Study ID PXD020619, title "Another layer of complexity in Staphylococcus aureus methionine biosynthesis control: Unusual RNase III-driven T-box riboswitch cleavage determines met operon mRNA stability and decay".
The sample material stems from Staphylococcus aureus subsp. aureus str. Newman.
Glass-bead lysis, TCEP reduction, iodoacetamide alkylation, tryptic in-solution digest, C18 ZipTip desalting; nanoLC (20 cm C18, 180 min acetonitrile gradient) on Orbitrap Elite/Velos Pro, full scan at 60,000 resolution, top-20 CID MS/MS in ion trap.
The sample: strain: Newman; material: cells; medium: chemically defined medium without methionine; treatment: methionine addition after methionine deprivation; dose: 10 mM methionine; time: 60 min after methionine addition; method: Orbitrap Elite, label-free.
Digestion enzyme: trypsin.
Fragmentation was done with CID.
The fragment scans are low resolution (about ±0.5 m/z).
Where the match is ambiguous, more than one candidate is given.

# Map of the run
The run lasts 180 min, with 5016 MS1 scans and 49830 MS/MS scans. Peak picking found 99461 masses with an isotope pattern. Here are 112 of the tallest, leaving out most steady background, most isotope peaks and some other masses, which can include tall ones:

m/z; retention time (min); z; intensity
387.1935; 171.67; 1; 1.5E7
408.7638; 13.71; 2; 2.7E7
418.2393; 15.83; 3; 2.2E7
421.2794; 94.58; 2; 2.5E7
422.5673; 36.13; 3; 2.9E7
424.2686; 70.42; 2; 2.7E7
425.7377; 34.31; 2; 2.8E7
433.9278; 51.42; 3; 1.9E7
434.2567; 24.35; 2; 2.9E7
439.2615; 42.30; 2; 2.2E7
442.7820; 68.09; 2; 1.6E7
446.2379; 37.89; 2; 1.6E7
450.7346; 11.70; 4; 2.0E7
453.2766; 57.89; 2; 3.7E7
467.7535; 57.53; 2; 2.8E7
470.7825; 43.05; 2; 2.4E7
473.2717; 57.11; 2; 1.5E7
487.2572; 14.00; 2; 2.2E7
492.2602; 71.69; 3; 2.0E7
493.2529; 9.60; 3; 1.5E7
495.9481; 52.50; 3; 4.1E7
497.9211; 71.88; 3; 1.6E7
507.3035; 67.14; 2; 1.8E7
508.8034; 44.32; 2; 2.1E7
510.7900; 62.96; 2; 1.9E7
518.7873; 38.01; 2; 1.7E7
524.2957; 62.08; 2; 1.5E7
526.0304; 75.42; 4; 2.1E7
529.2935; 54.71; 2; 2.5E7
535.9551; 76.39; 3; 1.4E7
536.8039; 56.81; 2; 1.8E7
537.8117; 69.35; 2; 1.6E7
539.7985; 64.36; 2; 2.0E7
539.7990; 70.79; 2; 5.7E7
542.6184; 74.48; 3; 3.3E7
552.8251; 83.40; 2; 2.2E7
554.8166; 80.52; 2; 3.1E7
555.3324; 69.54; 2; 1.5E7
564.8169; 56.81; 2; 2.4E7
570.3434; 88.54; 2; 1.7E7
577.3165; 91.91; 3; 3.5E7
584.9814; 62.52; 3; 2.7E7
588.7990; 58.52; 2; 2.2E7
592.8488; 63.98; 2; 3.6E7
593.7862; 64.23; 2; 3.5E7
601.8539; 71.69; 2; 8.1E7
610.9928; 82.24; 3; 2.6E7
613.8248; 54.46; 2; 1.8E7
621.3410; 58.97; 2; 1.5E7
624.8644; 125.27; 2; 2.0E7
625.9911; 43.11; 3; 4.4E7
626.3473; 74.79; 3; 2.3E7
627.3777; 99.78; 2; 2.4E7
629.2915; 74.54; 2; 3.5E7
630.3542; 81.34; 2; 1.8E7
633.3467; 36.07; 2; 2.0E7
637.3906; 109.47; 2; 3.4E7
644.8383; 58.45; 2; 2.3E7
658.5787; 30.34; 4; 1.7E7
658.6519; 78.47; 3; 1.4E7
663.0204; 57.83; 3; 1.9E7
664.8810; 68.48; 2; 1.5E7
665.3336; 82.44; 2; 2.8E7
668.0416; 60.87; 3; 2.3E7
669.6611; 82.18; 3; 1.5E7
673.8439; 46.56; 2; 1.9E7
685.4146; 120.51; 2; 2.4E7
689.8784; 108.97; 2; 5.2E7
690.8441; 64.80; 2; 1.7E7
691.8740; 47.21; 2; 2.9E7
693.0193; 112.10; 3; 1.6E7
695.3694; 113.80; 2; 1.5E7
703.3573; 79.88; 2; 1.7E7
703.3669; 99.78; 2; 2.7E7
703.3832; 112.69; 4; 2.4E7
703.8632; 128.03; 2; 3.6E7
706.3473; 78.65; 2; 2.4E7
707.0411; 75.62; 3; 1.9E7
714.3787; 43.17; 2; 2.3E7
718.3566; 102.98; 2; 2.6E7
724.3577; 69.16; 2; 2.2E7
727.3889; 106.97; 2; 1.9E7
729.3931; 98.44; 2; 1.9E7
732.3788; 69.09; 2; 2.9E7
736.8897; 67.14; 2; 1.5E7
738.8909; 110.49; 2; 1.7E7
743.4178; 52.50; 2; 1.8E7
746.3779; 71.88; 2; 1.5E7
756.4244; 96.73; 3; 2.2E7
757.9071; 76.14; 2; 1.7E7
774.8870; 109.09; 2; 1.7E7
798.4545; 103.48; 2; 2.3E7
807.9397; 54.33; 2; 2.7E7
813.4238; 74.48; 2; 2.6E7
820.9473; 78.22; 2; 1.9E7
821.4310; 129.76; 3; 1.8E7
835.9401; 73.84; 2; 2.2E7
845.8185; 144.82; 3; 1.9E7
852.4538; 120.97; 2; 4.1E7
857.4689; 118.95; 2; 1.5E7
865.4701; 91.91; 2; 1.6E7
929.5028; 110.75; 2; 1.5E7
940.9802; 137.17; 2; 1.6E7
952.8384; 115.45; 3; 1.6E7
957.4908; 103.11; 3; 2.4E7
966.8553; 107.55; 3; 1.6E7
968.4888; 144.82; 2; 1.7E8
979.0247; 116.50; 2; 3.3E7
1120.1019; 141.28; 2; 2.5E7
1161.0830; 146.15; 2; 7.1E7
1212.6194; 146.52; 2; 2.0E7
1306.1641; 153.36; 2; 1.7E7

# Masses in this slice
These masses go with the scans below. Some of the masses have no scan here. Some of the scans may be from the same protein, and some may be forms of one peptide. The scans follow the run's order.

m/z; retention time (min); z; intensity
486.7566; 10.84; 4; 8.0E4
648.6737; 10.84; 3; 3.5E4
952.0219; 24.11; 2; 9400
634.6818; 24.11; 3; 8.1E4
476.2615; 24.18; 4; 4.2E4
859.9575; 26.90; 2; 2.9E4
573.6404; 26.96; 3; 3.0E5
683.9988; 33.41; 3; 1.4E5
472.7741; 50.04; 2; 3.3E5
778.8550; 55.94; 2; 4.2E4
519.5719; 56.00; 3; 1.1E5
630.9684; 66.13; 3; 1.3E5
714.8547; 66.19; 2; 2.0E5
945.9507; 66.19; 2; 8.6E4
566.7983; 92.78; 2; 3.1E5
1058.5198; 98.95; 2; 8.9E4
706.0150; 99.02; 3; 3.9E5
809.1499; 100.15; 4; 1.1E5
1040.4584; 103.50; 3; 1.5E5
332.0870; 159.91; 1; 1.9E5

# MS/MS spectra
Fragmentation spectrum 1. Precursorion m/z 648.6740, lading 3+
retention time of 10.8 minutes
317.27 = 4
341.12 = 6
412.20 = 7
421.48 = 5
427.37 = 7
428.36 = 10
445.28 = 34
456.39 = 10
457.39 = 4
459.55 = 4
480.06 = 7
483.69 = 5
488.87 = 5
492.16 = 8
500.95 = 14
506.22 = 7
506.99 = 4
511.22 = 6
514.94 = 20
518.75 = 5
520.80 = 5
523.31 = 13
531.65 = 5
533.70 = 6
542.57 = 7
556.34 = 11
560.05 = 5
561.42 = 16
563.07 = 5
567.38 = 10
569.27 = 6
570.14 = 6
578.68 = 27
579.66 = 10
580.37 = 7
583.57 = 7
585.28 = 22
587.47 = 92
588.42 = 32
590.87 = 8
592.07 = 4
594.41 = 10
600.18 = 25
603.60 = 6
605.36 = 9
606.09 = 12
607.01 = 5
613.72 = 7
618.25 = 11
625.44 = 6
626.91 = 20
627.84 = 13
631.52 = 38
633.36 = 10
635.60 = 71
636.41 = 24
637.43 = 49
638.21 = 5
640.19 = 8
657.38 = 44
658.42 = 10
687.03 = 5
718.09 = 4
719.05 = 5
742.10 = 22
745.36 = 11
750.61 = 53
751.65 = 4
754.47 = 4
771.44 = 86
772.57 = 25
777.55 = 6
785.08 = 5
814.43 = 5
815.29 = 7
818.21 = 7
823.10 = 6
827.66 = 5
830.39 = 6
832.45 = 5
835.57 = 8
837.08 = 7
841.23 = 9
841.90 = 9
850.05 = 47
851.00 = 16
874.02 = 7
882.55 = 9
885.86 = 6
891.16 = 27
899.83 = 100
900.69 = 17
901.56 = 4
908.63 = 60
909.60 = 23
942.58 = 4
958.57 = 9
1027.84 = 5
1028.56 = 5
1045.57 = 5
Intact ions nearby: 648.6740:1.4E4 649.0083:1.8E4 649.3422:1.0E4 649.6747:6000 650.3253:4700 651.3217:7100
Marked peaks: {"y(3)": 317.27, "y(4)-NH3 or a(4)": 428.36, "y(4)": 445.28, "b(4)": 456.39, "b(14)+++": 500.95, "b(10)++": 523.31, "b(11)++": 587.47, "y(11)++": 594.41, "b(17)+++ or y(17)-H2O+++": 600.18, "b(12)-H2O++": 635.60, "y(6)": 657.38, "y(6) isotope": 658.42, "y(14)++": 745.36, "b(14)++": 750.61, "y(7)": 771.44, "y(7) isotope": 772.57, "b(16)++": 850.05, "y(8)-NH3": 882.55, "b(17)++": 899.83, "y(17)++": 908.63, "b(9)": 958.57, "b(10)": 1045.57}
What it could be:
  KGNRPGFSNSKNPDQAVK (confidence 0.99)

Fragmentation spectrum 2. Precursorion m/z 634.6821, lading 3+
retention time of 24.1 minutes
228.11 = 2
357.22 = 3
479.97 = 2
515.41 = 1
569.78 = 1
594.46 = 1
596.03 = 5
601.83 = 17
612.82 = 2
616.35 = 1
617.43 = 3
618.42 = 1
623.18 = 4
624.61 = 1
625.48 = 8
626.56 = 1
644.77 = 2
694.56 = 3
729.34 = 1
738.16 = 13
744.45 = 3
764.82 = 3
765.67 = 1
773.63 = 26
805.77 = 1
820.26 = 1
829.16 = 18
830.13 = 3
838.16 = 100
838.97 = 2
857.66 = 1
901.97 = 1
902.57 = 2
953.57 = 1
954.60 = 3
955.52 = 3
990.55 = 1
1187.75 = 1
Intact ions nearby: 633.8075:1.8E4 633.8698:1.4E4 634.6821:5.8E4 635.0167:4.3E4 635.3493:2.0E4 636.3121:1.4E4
Marked peaks: {"b(2)": 228.11, "b(3)": 357.22, "y(8)++": 479.97, "y(16)+++": 601.83, "y(11)++": 644.77, "y(12)++": 694.56, "y(13)++": 738.16, "y(6)": 744.45, "y(14)++": 773.63, "y(15)-H2O++ or b(8)": 829.16, "y(15)++": 838.16}
What it could be:
  VKEASVTNDTLNNQIKK (confidence 0.99)

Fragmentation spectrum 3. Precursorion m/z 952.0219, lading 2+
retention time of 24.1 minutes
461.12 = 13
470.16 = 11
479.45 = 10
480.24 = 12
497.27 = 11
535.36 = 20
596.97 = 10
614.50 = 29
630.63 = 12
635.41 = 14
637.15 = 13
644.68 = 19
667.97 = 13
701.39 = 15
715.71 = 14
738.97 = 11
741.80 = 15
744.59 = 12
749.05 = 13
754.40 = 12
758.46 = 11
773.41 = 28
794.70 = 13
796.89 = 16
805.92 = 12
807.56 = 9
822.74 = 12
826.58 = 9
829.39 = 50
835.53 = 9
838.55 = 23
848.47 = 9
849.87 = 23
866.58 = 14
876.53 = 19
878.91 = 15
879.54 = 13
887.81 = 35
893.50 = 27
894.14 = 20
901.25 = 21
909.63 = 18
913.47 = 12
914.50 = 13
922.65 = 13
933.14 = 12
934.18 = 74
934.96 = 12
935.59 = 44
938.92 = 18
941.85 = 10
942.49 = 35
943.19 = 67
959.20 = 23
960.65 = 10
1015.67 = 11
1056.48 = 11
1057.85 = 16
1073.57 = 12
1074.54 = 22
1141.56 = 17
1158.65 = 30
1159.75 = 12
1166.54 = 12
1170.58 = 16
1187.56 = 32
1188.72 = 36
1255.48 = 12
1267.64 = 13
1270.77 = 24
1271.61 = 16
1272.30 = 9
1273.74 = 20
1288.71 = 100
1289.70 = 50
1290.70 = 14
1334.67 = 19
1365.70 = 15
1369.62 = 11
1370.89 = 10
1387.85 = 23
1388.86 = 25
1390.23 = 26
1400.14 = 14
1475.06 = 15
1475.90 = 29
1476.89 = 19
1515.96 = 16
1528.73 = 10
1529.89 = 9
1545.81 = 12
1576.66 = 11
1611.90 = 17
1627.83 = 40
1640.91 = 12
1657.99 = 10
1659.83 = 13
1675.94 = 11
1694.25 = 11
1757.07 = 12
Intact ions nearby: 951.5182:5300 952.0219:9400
Marked peaks: {"b(5)-H2O": 497.27, "b(6)": 614.50, "y(6)": 744.59, "y(14)++": 773.41, "b(8)": 829.39, "prec-H2O++": 942.49, "y(9)": 1073.57, "b(11)-NH3": 1141.56, "b(11)": 1158.65, "b(11) isotope": 1159.75, "y(10)": 1187.56, "y(11)": 1288.71, "y(11) isotope": 1289.70, "b(13)-NH3 or y(12)-H2O": 1369.62, "y(12)": 1387.85, "y(12) isotope": 1388.86, "y(14)": 1545.81, "b(15)": 1627.83}
What it could be:
  VKEASVTNDTLNNQIKK picked at isotope +1 (confidence 0.75)
  VKEASVTNDTLN[+0.9840]NQIKK (confidence 0.20)

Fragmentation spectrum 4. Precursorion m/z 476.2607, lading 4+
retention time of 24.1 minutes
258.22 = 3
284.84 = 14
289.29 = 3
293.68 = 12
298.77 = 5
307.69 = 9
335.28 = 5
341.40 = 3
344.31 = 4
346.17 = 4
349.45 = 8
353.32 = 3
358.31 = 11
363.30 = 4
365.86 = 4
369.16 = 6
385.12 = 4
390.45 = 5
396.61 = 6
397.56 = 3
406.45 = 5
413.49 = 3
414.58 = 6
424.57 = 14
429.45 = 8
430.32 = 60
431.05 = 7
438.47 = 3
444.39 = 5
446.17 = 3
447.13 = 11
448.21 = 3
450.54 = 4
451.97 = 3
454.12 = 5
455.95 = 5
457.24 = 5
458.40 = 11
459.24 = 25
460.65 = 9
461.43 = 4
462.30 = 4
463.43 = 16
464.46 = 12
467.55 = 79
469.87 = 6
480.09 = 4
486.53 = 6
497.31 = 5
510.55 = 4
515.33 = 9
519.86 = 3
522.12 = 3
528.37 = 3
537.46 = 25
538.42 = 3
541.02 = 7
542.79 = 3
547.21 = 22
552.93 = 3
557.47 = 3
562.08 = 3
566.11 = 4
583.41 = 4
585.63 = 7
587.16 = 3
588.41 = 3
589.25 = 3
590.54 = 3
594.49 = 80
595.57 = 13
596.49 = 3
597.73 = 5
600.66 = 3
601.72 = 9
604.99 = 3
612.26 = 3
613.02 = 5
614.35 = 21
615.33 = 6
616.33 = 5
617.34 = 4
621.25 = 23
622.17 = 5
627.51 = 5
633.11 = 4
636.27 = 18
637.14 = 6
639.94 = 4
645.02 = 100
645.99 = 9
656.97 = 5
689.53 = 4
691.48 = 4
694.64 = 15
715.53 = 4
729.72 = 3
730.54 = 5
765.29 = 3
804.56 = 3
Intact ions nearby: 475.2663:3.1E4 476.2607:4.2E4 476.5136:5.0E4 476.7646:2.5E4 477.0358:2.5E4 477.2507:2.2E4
Marked peaks: {"b(6)++": 307.69, "b(7)++": 358.31, "y(11)+++": 430.32, "b(5)": 515.33, "y(9)++": 537.46, "y(10)++": 594.49, "b(6)": 614.35, "b(6) isotope": 615.33, "y(11)++": 645.02, "y(12)++": 694.64}
What it could be:
  VKEASVTNDTLNNQIKK (confidence 0.90)

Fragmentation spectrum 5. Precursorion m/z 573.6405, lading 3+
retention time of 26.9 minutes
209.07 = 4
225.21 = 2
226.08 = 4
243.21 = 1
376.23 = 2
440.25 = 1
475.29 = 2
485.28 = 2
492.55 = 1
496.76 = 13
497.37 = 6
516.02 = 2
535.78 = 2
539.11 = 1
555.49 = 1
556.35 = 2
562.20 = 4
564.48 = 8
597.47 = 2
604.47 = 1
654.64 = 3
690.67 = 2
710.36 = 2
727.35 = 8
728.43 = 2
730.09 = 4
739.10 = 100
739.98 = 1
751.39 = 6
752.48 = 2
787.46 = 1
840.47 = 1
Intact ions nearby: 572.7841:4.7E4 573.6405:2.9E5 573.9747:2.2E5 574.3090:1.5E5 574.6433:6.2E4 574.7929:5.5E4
Marked peaks: {"b(2)-NH3": 226.08, "y(8)++": 496.76, "b(7)-NH3": 710.36, "b(7)": 727.35, "b(7) isotope": 728.43, "y(13)-H2O++": 730.09, "y(13)++": 739.10, "y(6)": 751.39, "y(6) isotope": 752.48, "b(8)": 840.47}
What it could be:
  NKPANSDIKFEVTQK (confidence 0.99)

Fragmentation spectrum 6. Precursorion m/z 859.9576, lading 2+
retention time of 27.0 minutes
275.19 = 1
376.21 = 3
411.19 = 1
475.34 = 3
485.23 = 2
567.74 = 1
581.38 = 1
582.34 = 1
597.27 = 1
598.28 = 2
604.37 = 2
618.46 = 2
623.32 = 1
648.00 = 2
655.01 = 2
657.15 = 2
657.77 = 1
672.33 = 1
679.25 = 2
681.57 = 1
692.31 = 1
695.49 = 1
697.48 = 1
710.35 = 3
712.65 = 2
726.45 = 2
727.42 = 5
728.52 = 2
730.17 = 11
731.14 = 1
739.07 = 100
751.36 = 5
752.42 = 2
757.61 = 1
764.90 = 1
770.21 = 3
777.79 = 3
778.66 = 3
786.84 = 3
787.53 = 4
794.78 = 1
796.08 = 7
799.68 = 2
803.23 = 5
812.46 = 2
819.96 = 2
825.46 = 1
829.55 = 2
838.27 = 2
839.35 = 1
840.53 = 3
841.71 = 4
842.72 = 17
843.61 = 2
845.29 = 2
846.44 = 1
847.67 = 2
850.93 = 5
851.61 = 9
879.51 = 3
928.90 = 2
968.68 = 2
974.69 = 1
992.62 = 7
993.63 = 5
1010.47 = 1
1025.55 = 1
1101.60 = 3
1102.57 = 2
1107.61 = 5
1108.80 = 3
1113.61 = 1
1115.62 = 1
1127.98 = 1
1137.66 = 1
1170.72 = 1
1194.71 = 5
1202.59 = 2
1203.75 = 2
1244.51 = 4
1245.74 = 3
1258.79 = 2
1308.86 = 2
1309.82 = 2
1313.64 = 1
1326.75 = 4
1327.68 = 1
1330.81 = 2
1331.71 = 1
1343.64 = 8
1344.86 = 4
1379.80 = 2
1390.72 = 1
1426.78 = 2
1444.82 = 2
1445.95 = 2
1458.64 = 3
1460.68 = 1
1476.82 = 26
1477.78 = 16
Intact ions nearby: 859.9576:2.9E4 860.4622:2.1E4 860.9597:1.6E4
The same neutral mass as scan 5, in a different charge state and at about the same time. The peaks in common include that scan's b(7), b(8), y(6) and y(13)++.
Marked peaks: {"y(3)": 376.21, "y(4)": 475.34, "y(11)++": 655.01, "b(7)-NH3": 710.35, "b(7)": 727.42, "b(7) isotope": 728.52, "y(13)-H2O++": 730.17, "y(13)++": 739.07, "y(6)": 751.36, "y(6) isotope": 752.42, "b(8)": 840.53, "y(7)": 879.51, "y(8)": 992.62, "y(8) isotope": 993.63, "y(9)": 1107.61, "y(9) isotope": 1108.80, "y(10)": 1194.71, "b(11)": 1244.51, "b(12)-NH3": 1326.75, "b(12)-NH3 isotope": 1327.68, "b(12)": 1343.64, "y(13)": 1476.82, "y(13) isotope": 1477.78}
What it could be:
  NKPANSDIKFEVTQK (confidence 0.99)

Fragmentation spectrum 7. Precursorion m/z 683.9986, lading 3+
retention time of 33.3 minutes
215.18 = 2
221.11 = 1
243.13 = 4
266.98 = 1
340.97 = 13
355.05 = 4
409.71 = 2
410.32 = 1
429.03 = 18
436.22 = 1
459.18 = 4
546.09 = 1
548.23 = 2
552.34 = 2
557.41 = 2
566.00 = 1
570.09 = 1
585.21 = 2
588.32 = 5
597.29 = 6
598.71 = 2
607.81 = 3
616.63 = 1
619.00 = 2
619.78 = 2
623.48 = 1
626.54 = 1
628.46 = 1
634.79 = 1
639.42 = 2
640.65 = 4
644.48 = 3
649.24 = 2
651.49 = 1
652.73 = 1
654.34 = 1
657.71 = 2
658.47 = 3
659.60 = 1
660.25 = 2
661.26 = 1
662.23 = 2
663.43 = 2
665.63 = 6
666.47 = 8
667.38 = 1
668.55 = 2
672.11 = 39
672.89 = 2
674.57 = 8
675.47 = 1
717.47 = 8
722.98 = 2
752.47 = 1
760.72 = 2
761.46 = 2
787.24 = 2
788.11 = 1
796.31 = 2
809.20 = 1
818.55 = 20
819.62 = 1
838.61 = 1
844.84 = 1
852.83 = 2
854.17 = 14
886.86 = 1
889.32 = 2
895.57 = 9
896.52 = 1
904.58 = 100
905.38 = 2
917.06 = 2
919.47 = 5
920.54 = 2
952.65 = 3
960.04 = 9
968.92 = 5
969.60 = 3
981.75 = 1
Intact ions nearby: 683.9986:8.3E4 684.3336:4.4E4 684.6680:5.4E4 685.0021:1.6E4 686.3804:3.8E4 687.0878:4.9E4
Marked peaks: {"a(2)": 215.18, "b(2)": 243.13, "y(4)": 459.18, "y(5)": 588.32, "b(11)-H2O++": 607.81, "y(6)": 717.47, "b(14)++": 796.31, "y(7) or y(14)++": 818.55, "y(15)++": 854.17, "y(16)-H2O++": 895.57, "y(16)++": 904.58, "y(8)": 919.47, "y(8) isotope": 920.54, "b(17)++": 952.65, "y(17)-H2O++": 960.04, "y(17)++": 968.92}
What it could be:
  IETADEKTNETTEEIQAK (confidence 0.99)

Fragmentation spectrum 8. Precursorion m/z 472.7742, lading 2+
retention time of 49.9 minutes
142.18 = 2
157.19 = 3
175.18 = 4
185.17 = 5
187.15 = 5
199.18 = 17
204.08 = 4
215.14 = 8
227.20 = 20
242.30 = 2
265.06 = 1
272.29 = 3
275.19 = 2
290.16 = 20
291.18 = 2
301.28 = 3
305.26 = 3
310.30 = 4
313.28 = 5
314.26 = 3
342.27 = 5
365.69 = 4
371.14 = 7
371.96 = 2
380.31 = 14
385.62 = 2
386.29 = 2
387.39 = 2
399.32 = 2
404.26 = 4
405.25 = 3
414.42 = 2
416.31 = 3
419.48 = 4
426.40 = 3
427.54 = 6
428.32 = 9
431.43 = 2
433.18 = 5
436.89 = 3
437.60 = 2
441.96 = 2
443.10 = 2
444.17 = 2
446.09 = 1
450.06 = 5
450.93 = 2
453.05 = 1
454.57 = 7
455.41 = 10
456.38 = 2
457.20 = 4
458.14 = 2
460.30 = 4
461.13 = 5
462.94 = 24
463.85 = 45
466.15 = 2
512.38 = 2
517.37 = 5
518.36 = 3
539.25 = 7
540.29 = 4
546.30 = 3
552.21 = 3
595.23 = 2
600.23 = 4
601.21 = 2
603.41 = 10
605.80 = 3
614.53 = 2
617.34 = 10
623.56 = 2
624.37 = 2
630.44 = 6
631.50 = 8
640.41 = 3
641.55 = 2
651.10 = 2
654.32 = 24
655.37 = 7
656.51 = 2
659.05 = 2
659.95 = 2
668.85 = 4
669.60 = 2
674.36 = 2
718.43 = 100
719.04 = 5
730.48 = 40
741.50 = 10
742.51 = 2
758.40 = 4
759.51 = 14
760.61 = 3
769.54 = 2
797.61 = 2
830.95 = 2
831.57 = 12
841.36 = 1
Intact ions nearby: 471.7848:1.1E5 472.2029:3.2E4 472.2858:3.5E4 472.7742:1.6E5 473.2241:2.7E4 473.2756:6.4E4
Marked peaks: {"y(2)-NH3": 187.15, "a(2)": 199.18, "b(2)": 227.20, "y(3)": 305.26, "b(3)": 342.27, "b(4)": 399.32, "prec-H2O++": 463.85, "b(5)": 512.38, "y(5)": 546.30, "y(6)": 603.41, "b(6)": 640.41, "y(7)": 718.43, "b(7)": 741.50, "b(7) isotope": 742.51, "y(8)": 831.57}
What it could be:
  ILDGLQTGK (confidence 0.99)

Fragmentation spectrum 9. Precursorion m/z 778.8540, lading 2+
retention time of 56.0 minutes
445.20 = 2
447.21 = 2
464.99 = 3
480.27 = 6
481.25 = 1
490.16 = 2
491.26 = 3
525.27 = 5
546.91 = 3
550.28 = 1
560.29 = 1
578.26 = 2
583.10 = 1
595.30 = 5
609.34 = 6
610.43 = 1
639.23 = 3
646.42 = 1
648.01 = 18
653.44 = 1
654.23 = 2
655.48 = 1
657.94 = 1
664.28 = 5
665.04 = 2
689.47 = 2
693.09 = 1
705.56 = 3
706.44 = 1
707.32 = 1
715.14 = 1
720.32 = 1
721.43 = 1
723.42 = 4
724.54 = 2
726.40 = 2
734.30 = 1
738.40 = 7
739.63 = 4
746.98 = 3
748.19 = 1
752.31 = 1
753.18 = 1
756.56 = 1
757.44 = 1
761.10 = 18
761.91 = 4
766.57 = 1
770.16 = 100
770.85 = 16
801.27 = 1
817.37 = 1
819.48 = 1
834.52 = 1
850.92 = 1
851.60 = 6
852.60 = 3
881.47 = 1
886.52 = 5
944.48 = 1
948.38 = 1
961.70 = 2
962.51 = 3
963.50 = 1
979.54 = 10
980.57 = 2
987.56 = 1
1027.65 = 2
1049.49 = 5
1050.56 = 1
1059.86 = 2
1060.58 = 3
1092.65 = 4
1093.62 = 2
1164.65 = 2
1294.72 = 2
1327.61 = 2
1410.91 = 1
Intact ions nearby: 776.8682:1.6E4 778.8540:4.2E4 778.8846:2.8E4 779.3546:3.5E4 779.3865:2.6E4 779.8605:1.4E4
Marked peaks: {"b(4)-H2O": 490.16, "b(4)-NH3": 491.26, "y(8)++": 525.27, "y(5)": 595.30, "b(5)-NH3": 654.23, "y(10)++": 664.28, "y(6)": 723.42, "y(6) isotope": 724.54, "prec-H2O++": 770.16, "y(7)": 886.52, "b(7)": 962.51, "b(7) isotope": 963.50, "b(8)-NH3": 1060.58, "y(9)": 1164.65}
What it could be:
  QTYDYYKDTFGR (confidence 0.99)

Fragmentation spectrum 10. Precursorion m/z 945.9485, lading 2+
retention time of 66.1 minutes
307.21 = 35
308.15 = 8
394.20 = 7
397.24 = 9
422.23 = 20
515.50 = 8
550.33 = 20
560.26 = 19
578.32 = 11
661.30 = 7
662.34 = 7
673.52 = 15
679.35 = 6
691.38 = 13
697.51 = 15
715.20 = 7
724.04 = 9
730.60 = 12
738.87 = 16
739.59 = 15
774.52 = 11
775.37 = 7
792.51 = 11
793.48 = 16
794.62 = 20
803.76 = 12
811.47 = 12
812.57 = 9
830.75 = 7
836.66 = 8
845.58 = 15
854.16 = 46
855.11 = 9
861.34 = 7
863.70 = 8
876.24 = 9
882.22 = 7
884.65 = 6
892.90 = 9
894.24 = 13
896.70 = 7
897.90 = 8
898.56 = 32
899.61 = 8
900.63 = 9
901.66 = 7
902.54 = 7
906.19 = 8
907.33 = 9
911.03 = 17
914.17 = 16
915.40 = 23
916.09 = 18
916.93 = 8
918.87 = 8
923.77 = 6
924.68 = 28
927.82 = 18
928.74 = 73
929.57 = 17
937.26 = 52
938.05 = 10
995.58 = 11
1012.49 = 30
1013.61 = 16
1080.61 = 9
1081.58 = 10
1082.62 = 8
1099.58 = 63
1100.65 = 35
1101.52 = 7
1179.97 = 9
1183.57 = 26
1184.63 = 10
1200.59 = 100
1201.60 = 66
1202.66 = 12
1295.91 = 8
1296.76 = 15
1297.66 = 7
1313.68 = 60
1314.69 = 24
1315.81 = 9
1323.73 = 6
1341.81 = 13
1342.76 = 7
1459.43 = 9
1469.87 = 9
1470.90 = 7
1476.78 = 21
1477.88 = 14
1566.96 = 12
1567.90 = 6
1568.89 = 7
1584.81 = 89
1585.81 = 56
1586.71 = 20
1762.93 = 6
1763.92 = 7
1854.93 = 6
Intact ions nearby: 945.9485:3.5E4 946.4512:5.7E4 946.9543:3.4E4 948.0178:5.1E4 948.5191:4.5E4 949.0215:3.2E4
Marked peaks: {"y(2)": 307.21, "b(4)-H2O": 397.24, "y(3)": 422.23, "b(5)-H2O": 560.26, "b(5)": 578.32, "b(6)-H2O": 673.52, "y(5)-H2O": 679.35, "b(6)": 691.38, "y(5)": 697.51, "y(12)++": 738.87, "b(7)-H2O": 774.52, "b(7)-H2O isotope": 775.37, "b(7)": 792.51, "y(6)": 811.47, "y(14)++": 854.16, "y(7)": 898.56, "y(7) isotope": 899.61, "prec-H2O++": 937.26, "y(8)": 1012.49, "y(8) isotope": 1013.61, "b(10)": 1080.61, "y(9)-H2O": 1081.58, "y(9)-H2O isotope": 1082.62, "y(9)": 1099.58, "y(9) isotope": 1100.65, "y(10)-NH3": 1183.57, "y(10)-NH3 isotope": 1184.63, "y(10)": 1200.59, "y(10) isotope": 1201.60, "y(11)": 1313.68, "y(11) isotope": 1314.69, "b(12)-H2O": 1323.73, "b(12)": 1341.81, "b(12) isotope": 1342.76, "b(13)": 1469.87, "b(13) isotope": 1470.90, "y(12)": 1476.78, "y(12) isotope": 1477.88, "b(14)": 1584.81, "b(14) isotope": 1585.81}
What it could be:
  ALTEYLTSNSNFKDC[+57.0215]K (confidence 0.99)

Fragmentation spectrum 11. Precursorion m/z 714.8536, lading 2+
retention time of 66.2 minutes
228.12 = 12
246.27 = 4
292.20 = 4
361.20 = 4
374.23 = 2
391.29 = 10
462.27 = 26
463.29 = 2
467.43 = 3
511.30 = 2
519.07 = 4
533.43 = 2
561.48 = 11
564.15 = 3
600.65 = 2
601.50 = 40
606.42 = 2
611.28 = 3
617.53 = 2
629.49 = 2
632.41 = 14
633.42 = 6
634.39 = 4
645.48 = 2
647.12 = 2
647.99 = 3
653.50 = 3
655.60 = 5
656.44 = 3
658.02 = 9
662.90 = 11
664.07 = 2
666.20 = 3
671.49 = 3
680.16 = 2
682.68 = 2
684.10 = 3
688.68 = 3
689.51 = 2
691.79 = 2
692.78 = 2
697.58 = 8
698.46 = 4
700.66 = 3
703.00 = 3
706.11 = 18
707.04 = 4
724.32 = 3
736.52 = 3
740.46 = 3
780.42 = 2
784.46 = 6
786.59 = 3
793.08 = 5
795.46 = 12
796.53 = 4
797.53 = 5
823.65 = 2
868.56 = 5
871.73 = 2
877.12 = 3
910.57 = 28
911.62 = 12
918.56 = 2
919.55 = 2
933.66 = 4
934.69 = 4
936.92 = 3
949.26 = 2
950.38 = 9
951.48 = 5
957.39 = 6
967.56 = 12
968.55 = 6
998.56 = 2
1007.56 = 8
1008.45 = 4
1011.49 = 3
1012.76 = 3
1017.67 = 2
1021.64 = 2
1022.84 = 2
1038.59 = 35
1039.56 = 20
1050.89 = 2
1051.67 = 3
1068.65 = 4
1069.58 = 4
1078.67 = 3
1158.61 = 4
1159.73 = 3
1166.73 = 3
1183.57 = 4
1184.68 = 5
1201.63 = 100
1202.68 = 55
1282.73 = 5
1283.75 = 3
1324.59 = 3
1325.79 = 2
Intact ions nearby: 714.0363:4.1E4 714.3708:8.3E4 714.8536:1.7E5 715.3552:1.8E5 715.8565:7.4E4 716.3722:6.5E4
Marked peaks: {"b(2)": 228.12, "y(2)": 246.27, "y(3)": 361.20, "b(3)-NH3": 374.23, "b(3)": 391.29, "y(4)": 462.27, "y(4) isotope": 463.29, "y(5)": 561.48, "y(10)++": 601.50, "a(5)": 606.42, "y(6)": 632.41, "y(6) isotope": 633.42, "b(5)": 634.39, "y(11)++": 658.02, "prec-H2O++": 706.11, "b(6)-NH3": 780.42, "y(7)": 795.46, "y(7) isotope": 796.53, "b(6)": 797.53, "b(7)": 868.56, "y(8)": 910.57, "y(8) isotope": 911.62, "b(8)-NH3": 950.38, "b(8)-NH3 isotope": 951.48, "b(8)": 967.56, "b(8) isotope": 968.55, "y(9)": 1038.59, "y(9) isotope": 1039.56, "b(9)": 1068.65, "b(10)": 1183.57, "y(10)": 1201.63, "y(10) isotope": 1202.68, "b(11)": 1282.73, "b(11) isotope": 1283.75}
What it could be:
  NIYQDYAVTDVK (confidence 0.99)

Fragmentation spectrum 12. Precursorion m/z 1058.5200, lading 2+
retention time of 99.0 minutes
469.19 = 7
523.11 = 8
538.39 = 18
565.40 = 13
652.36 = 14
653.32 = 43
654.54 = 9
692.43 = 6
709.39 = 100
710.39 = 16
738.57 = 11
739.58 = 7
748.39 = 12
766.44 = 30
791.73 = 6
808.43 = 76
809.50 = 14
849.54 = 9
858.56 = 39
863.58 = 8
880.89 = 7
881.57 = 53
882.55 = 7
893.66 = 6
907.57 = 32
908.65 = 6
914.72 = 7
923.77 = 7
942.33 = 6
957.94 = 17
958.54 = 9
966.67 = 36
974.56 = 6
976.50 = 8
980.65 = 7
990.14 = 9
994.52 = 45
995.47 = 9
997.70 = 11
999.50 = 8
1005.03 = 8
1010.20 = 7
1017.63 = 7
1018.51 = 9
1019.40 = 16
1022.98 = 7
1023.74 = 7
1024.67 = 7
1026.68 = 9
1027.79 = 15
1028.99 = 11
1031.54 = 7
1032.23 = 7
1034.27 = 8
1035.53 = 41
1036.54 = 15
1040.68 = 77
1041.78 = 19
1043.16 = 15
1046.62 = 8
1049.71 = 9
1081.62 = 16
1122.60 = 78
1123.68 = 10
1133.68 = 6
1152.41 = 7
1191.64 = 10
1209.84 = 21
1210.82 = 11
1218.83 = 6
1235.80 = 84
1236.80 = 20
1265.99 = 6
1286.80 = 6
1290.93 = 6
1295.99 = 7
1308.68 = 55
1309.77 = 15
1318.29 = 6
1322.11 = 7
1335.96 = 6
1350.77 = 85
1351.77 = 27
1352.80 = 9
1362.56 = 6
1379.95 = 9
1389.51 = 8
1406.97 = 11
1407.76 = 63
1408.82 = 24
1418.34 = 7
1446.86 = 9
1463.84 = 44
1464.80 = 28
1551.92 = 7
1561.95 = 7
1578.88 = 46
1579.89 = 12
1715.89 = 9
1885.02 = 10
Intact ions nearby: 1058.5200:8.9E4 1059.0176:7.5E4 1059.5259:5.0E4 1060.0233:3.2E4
Marked peaks: {"b(5)": 538.39, "y(5)": 565.40, "y(6)": 652.36, "b(6)": 653.32, "y(7)-NH3": 692.43, "y(7)": 709.39, "y(7) isotope": 710.39, "b(7)-H2O": 748.39, "b(7)": 766.44, "y(8)": 808.43, "y(8) isotope": 809.50, "y(16)-H2O++": 849.54, "y(16)++": 858.56, "b(8)-H2O": 863.58, "b(8)": 881.57, "b(8) isotope": 882.55, "y(9)": 907.57, "y(9) isotope": 908.65, "y(18)++": 966.67, "b(9)-H2O": 976.50, "b(9)": 994.52, "b(9) isotope": 995.47, "y(10)-H2O": 1017.63, "y(10)-NH3": 1018.51, "y(10)": 1035.53, "y(10) isotope": 1036.54, "prec-H2O++": 1049.71, "b(10)": 1081.62, "y(11)": 1122.60, "y(11) isotope": 1123.68, "b(11)-H2O": 1191.64, "y(12)-NH3": 1218.83, "y(12)": 1235.80, "y(12) isotope": 1236.80, "b(12)": 1308.68, "b(12) isotope": 1309.77, "y(13)": 1350.77, "y(13) isotope": 1351.77, "b(13)": 1407.76, "b(13) isotope": 1408.82, "b(14)-H2O or y(14)-NH3": 1446.86, "y(14)": 1463.84, "b(14)": 1464.80, "b(15)": 1551.92, "y(15)-NH3": 1561.95, "y(15)": 1578.88, "y(15) isotope": 1579.89, "y(16)": 1715.89, "b(18)": 1885.02}
What it could be:
  LASEHDIDLSQVVGSGFEGR (confidence 0.99)

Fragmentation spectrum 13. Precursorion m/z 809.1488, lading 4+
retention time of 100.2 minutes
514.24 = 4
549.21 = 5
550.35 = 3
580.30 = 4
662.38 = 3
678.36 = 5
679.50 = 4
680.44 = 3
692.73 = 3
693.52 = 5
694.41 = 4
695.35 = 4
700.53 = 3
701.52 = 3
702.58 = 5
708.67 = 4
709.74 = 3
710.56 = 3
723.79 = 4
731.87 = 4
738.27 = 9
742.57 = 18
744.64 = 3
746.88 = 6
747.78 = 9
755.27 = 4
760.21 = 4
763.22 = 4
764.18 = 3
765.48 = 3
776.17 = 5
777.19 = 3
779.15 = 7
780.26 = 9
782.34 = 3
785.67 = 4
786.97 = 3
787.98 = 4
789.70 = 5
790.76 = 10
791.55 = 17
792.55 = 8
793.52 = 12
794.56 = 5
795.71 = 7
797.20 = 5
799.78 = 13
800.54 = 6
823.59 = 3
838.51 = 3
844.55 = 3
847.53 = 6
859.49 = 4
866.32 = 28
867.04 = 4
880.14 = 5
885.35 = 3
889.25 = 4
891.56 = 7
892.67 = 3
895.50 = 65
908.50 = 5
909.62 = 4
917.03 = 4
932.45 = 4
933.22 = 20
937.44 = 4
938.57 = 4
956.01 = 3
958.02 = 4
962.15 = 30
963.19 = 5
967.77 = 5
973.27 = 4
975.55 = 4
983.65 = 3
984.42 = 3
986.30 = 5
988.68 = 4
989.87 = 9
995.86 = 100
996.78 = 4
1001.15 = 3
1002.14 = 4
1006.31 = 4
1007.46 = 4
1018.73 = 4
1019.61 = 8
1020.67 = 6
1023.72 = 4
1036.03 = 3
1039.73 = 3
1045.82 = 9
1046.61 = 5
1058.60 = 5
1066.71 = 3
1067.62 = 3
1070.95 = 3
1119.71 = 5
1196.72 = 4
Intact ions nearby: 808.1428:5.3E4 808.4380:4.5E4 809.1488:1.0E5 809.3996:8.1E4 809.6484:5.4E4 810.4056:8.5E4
Marked peaks: {"b(23)+++": 799.78, "y(7)": 838.51, "y(25)+++": 895.50, "y(27)+++": 962.15, "y(28)+++": 995.86}
What it could be:
  TFTSLSGAN[+0.9840]DVVAHELTHGVTQETANLEYK (confidence 0.45)
  TFTSLSGANDVVAHELTHGVTQETANLEYK picked at isotope +1 (confidence 0.45)

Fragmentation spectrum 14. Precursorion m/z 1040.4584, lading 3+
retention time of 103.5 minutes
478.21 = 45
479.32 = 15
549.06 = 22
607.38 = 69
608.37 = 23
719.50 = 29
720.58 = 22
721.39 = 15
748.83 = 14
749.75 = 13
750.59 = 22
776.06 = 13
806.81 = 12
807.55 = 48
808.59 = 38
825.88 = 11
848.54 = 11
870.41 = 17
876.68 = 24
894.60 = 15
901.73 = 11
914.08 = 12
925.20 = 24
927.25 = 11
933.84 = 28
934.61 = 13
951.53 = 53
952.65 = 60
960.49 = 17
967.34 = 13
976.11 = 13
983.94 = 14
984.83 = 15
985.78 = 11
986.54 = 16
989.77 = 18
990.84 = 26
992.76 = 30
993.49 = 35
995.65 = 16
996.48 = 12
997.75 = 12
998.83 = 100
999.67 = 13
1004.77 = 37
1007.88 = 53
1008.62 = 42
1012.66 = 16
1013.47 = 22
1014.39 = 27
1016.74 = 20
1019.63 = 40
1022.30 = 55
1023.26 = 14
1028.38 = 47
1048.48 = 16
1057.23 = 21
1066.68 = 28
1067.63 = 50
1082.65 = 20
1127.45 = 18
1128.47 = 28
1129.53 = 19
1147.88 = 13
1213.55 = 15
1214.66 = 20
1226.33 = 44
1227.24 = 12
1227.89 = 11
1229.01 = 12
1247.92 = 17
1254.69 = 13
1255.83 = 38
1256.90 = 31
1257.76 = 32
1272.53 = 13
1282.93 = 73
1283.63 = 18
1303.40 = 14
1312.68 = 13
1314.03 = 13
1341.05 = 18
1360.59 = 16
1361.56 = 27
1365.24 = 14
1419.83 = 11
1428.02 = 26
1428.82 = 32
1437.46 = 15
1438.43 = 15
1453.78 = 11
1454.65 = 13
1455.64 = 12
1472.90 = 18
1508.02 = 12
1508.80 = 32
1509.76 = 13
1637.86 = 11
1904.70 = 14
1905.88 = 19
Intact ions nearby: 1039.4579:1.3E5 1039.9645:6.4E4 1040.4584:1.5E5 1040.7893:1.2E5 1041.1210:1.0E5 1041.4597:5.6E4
Marked peaks: none made
What it could be: unknown

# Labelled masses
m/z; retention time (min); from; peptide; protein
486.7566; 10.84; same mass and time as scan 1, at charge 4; KGNRPGFSNSKNPDQAVK; dtd
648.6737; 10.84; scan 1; KGNRPGFSNSKNPDQAVK; dtd
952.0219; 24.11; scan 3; VKEASVTNDTLNNQIKK picked at isotope +1 (uncertain); dtd
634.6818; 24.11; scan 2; VKEASVTNDTLNNQIKK; dtd
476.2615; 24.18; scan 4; VKEASVTNDTLNNQIKK; dtd
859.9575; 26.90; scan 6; NKPANSDIKFEVTQK; aur
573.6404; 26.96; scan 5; NKPANSDIKFEVTQK; aur
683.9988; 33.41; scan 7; IETADEKTNETTEEIQAK; Dihydrolipoamide acetyltransferase component of pyruvate dehydrogenase complex (A0A0H3K8P0)
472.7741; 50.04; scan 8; ILDGLQTGK; Dihydrolipoamide acetyltransferase component of pyruvate dehydrogenase complex (A0A0H3K8P0)
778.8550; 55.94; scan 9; QTYDYYKDTFGR; aur
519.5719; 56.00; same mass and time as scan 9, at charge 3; QTYDYYKDTFGR; aur
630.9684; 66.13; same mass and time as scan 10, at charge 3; ALTEYLTSNSNFKDC[+57.0215]K; aur
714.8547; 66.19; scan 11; NIYQDYAVTDVK; aur
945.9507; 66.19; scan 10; ALTEYLTSNSNFKDC[+57.0215]K; aur
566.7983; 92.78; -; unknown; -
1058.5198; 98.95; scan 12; LASEHDIDLSQVVGSGFEGR; Dihydrolipoamide acetyltransferase component of pyruvate dehydrogenase complex (A0A0H3K8P0)
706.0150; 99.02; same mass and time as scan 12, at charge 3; LASEHDIDLSQVVGSGFEGR; Dihydrolipoamide acetyltransferase component of pyruvate dehydrogenase complex (A0A0H3K8P0)
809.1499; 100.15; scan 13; TFTSLSGAN[+0.9840]DVVAHELTHGVTQETANLEYK (uncertain); aur
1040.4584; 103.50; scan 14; unknown; -
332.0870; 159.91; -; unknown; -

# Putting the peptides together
- Scans 1, 2, 3 and 4: 2 peptides of D-aminoacyl-tRNA deacylase (dtd, A6QHH5). These scans cover residues 8-24 and 86-103 of its 150 residues.
- Scans 5, 6, 9, 10, 11 and 13: 5 peptides of Neutral metalloproteinase (aur, A0A0H3KFC0). These scans cover residues 32-46, 64-75, 284-295, 339-368 and 465-480 of its 509 residues.
- Scans 7, 8 and 12: 3 peptides of Dihydrolipoamide acetyltransferase component of pyruvate dehydrogenase complex (NWMN_1421, A0A0H3K8P0). These scans cover residues 74-91, 131-150 and 396-404 of its 424 residues.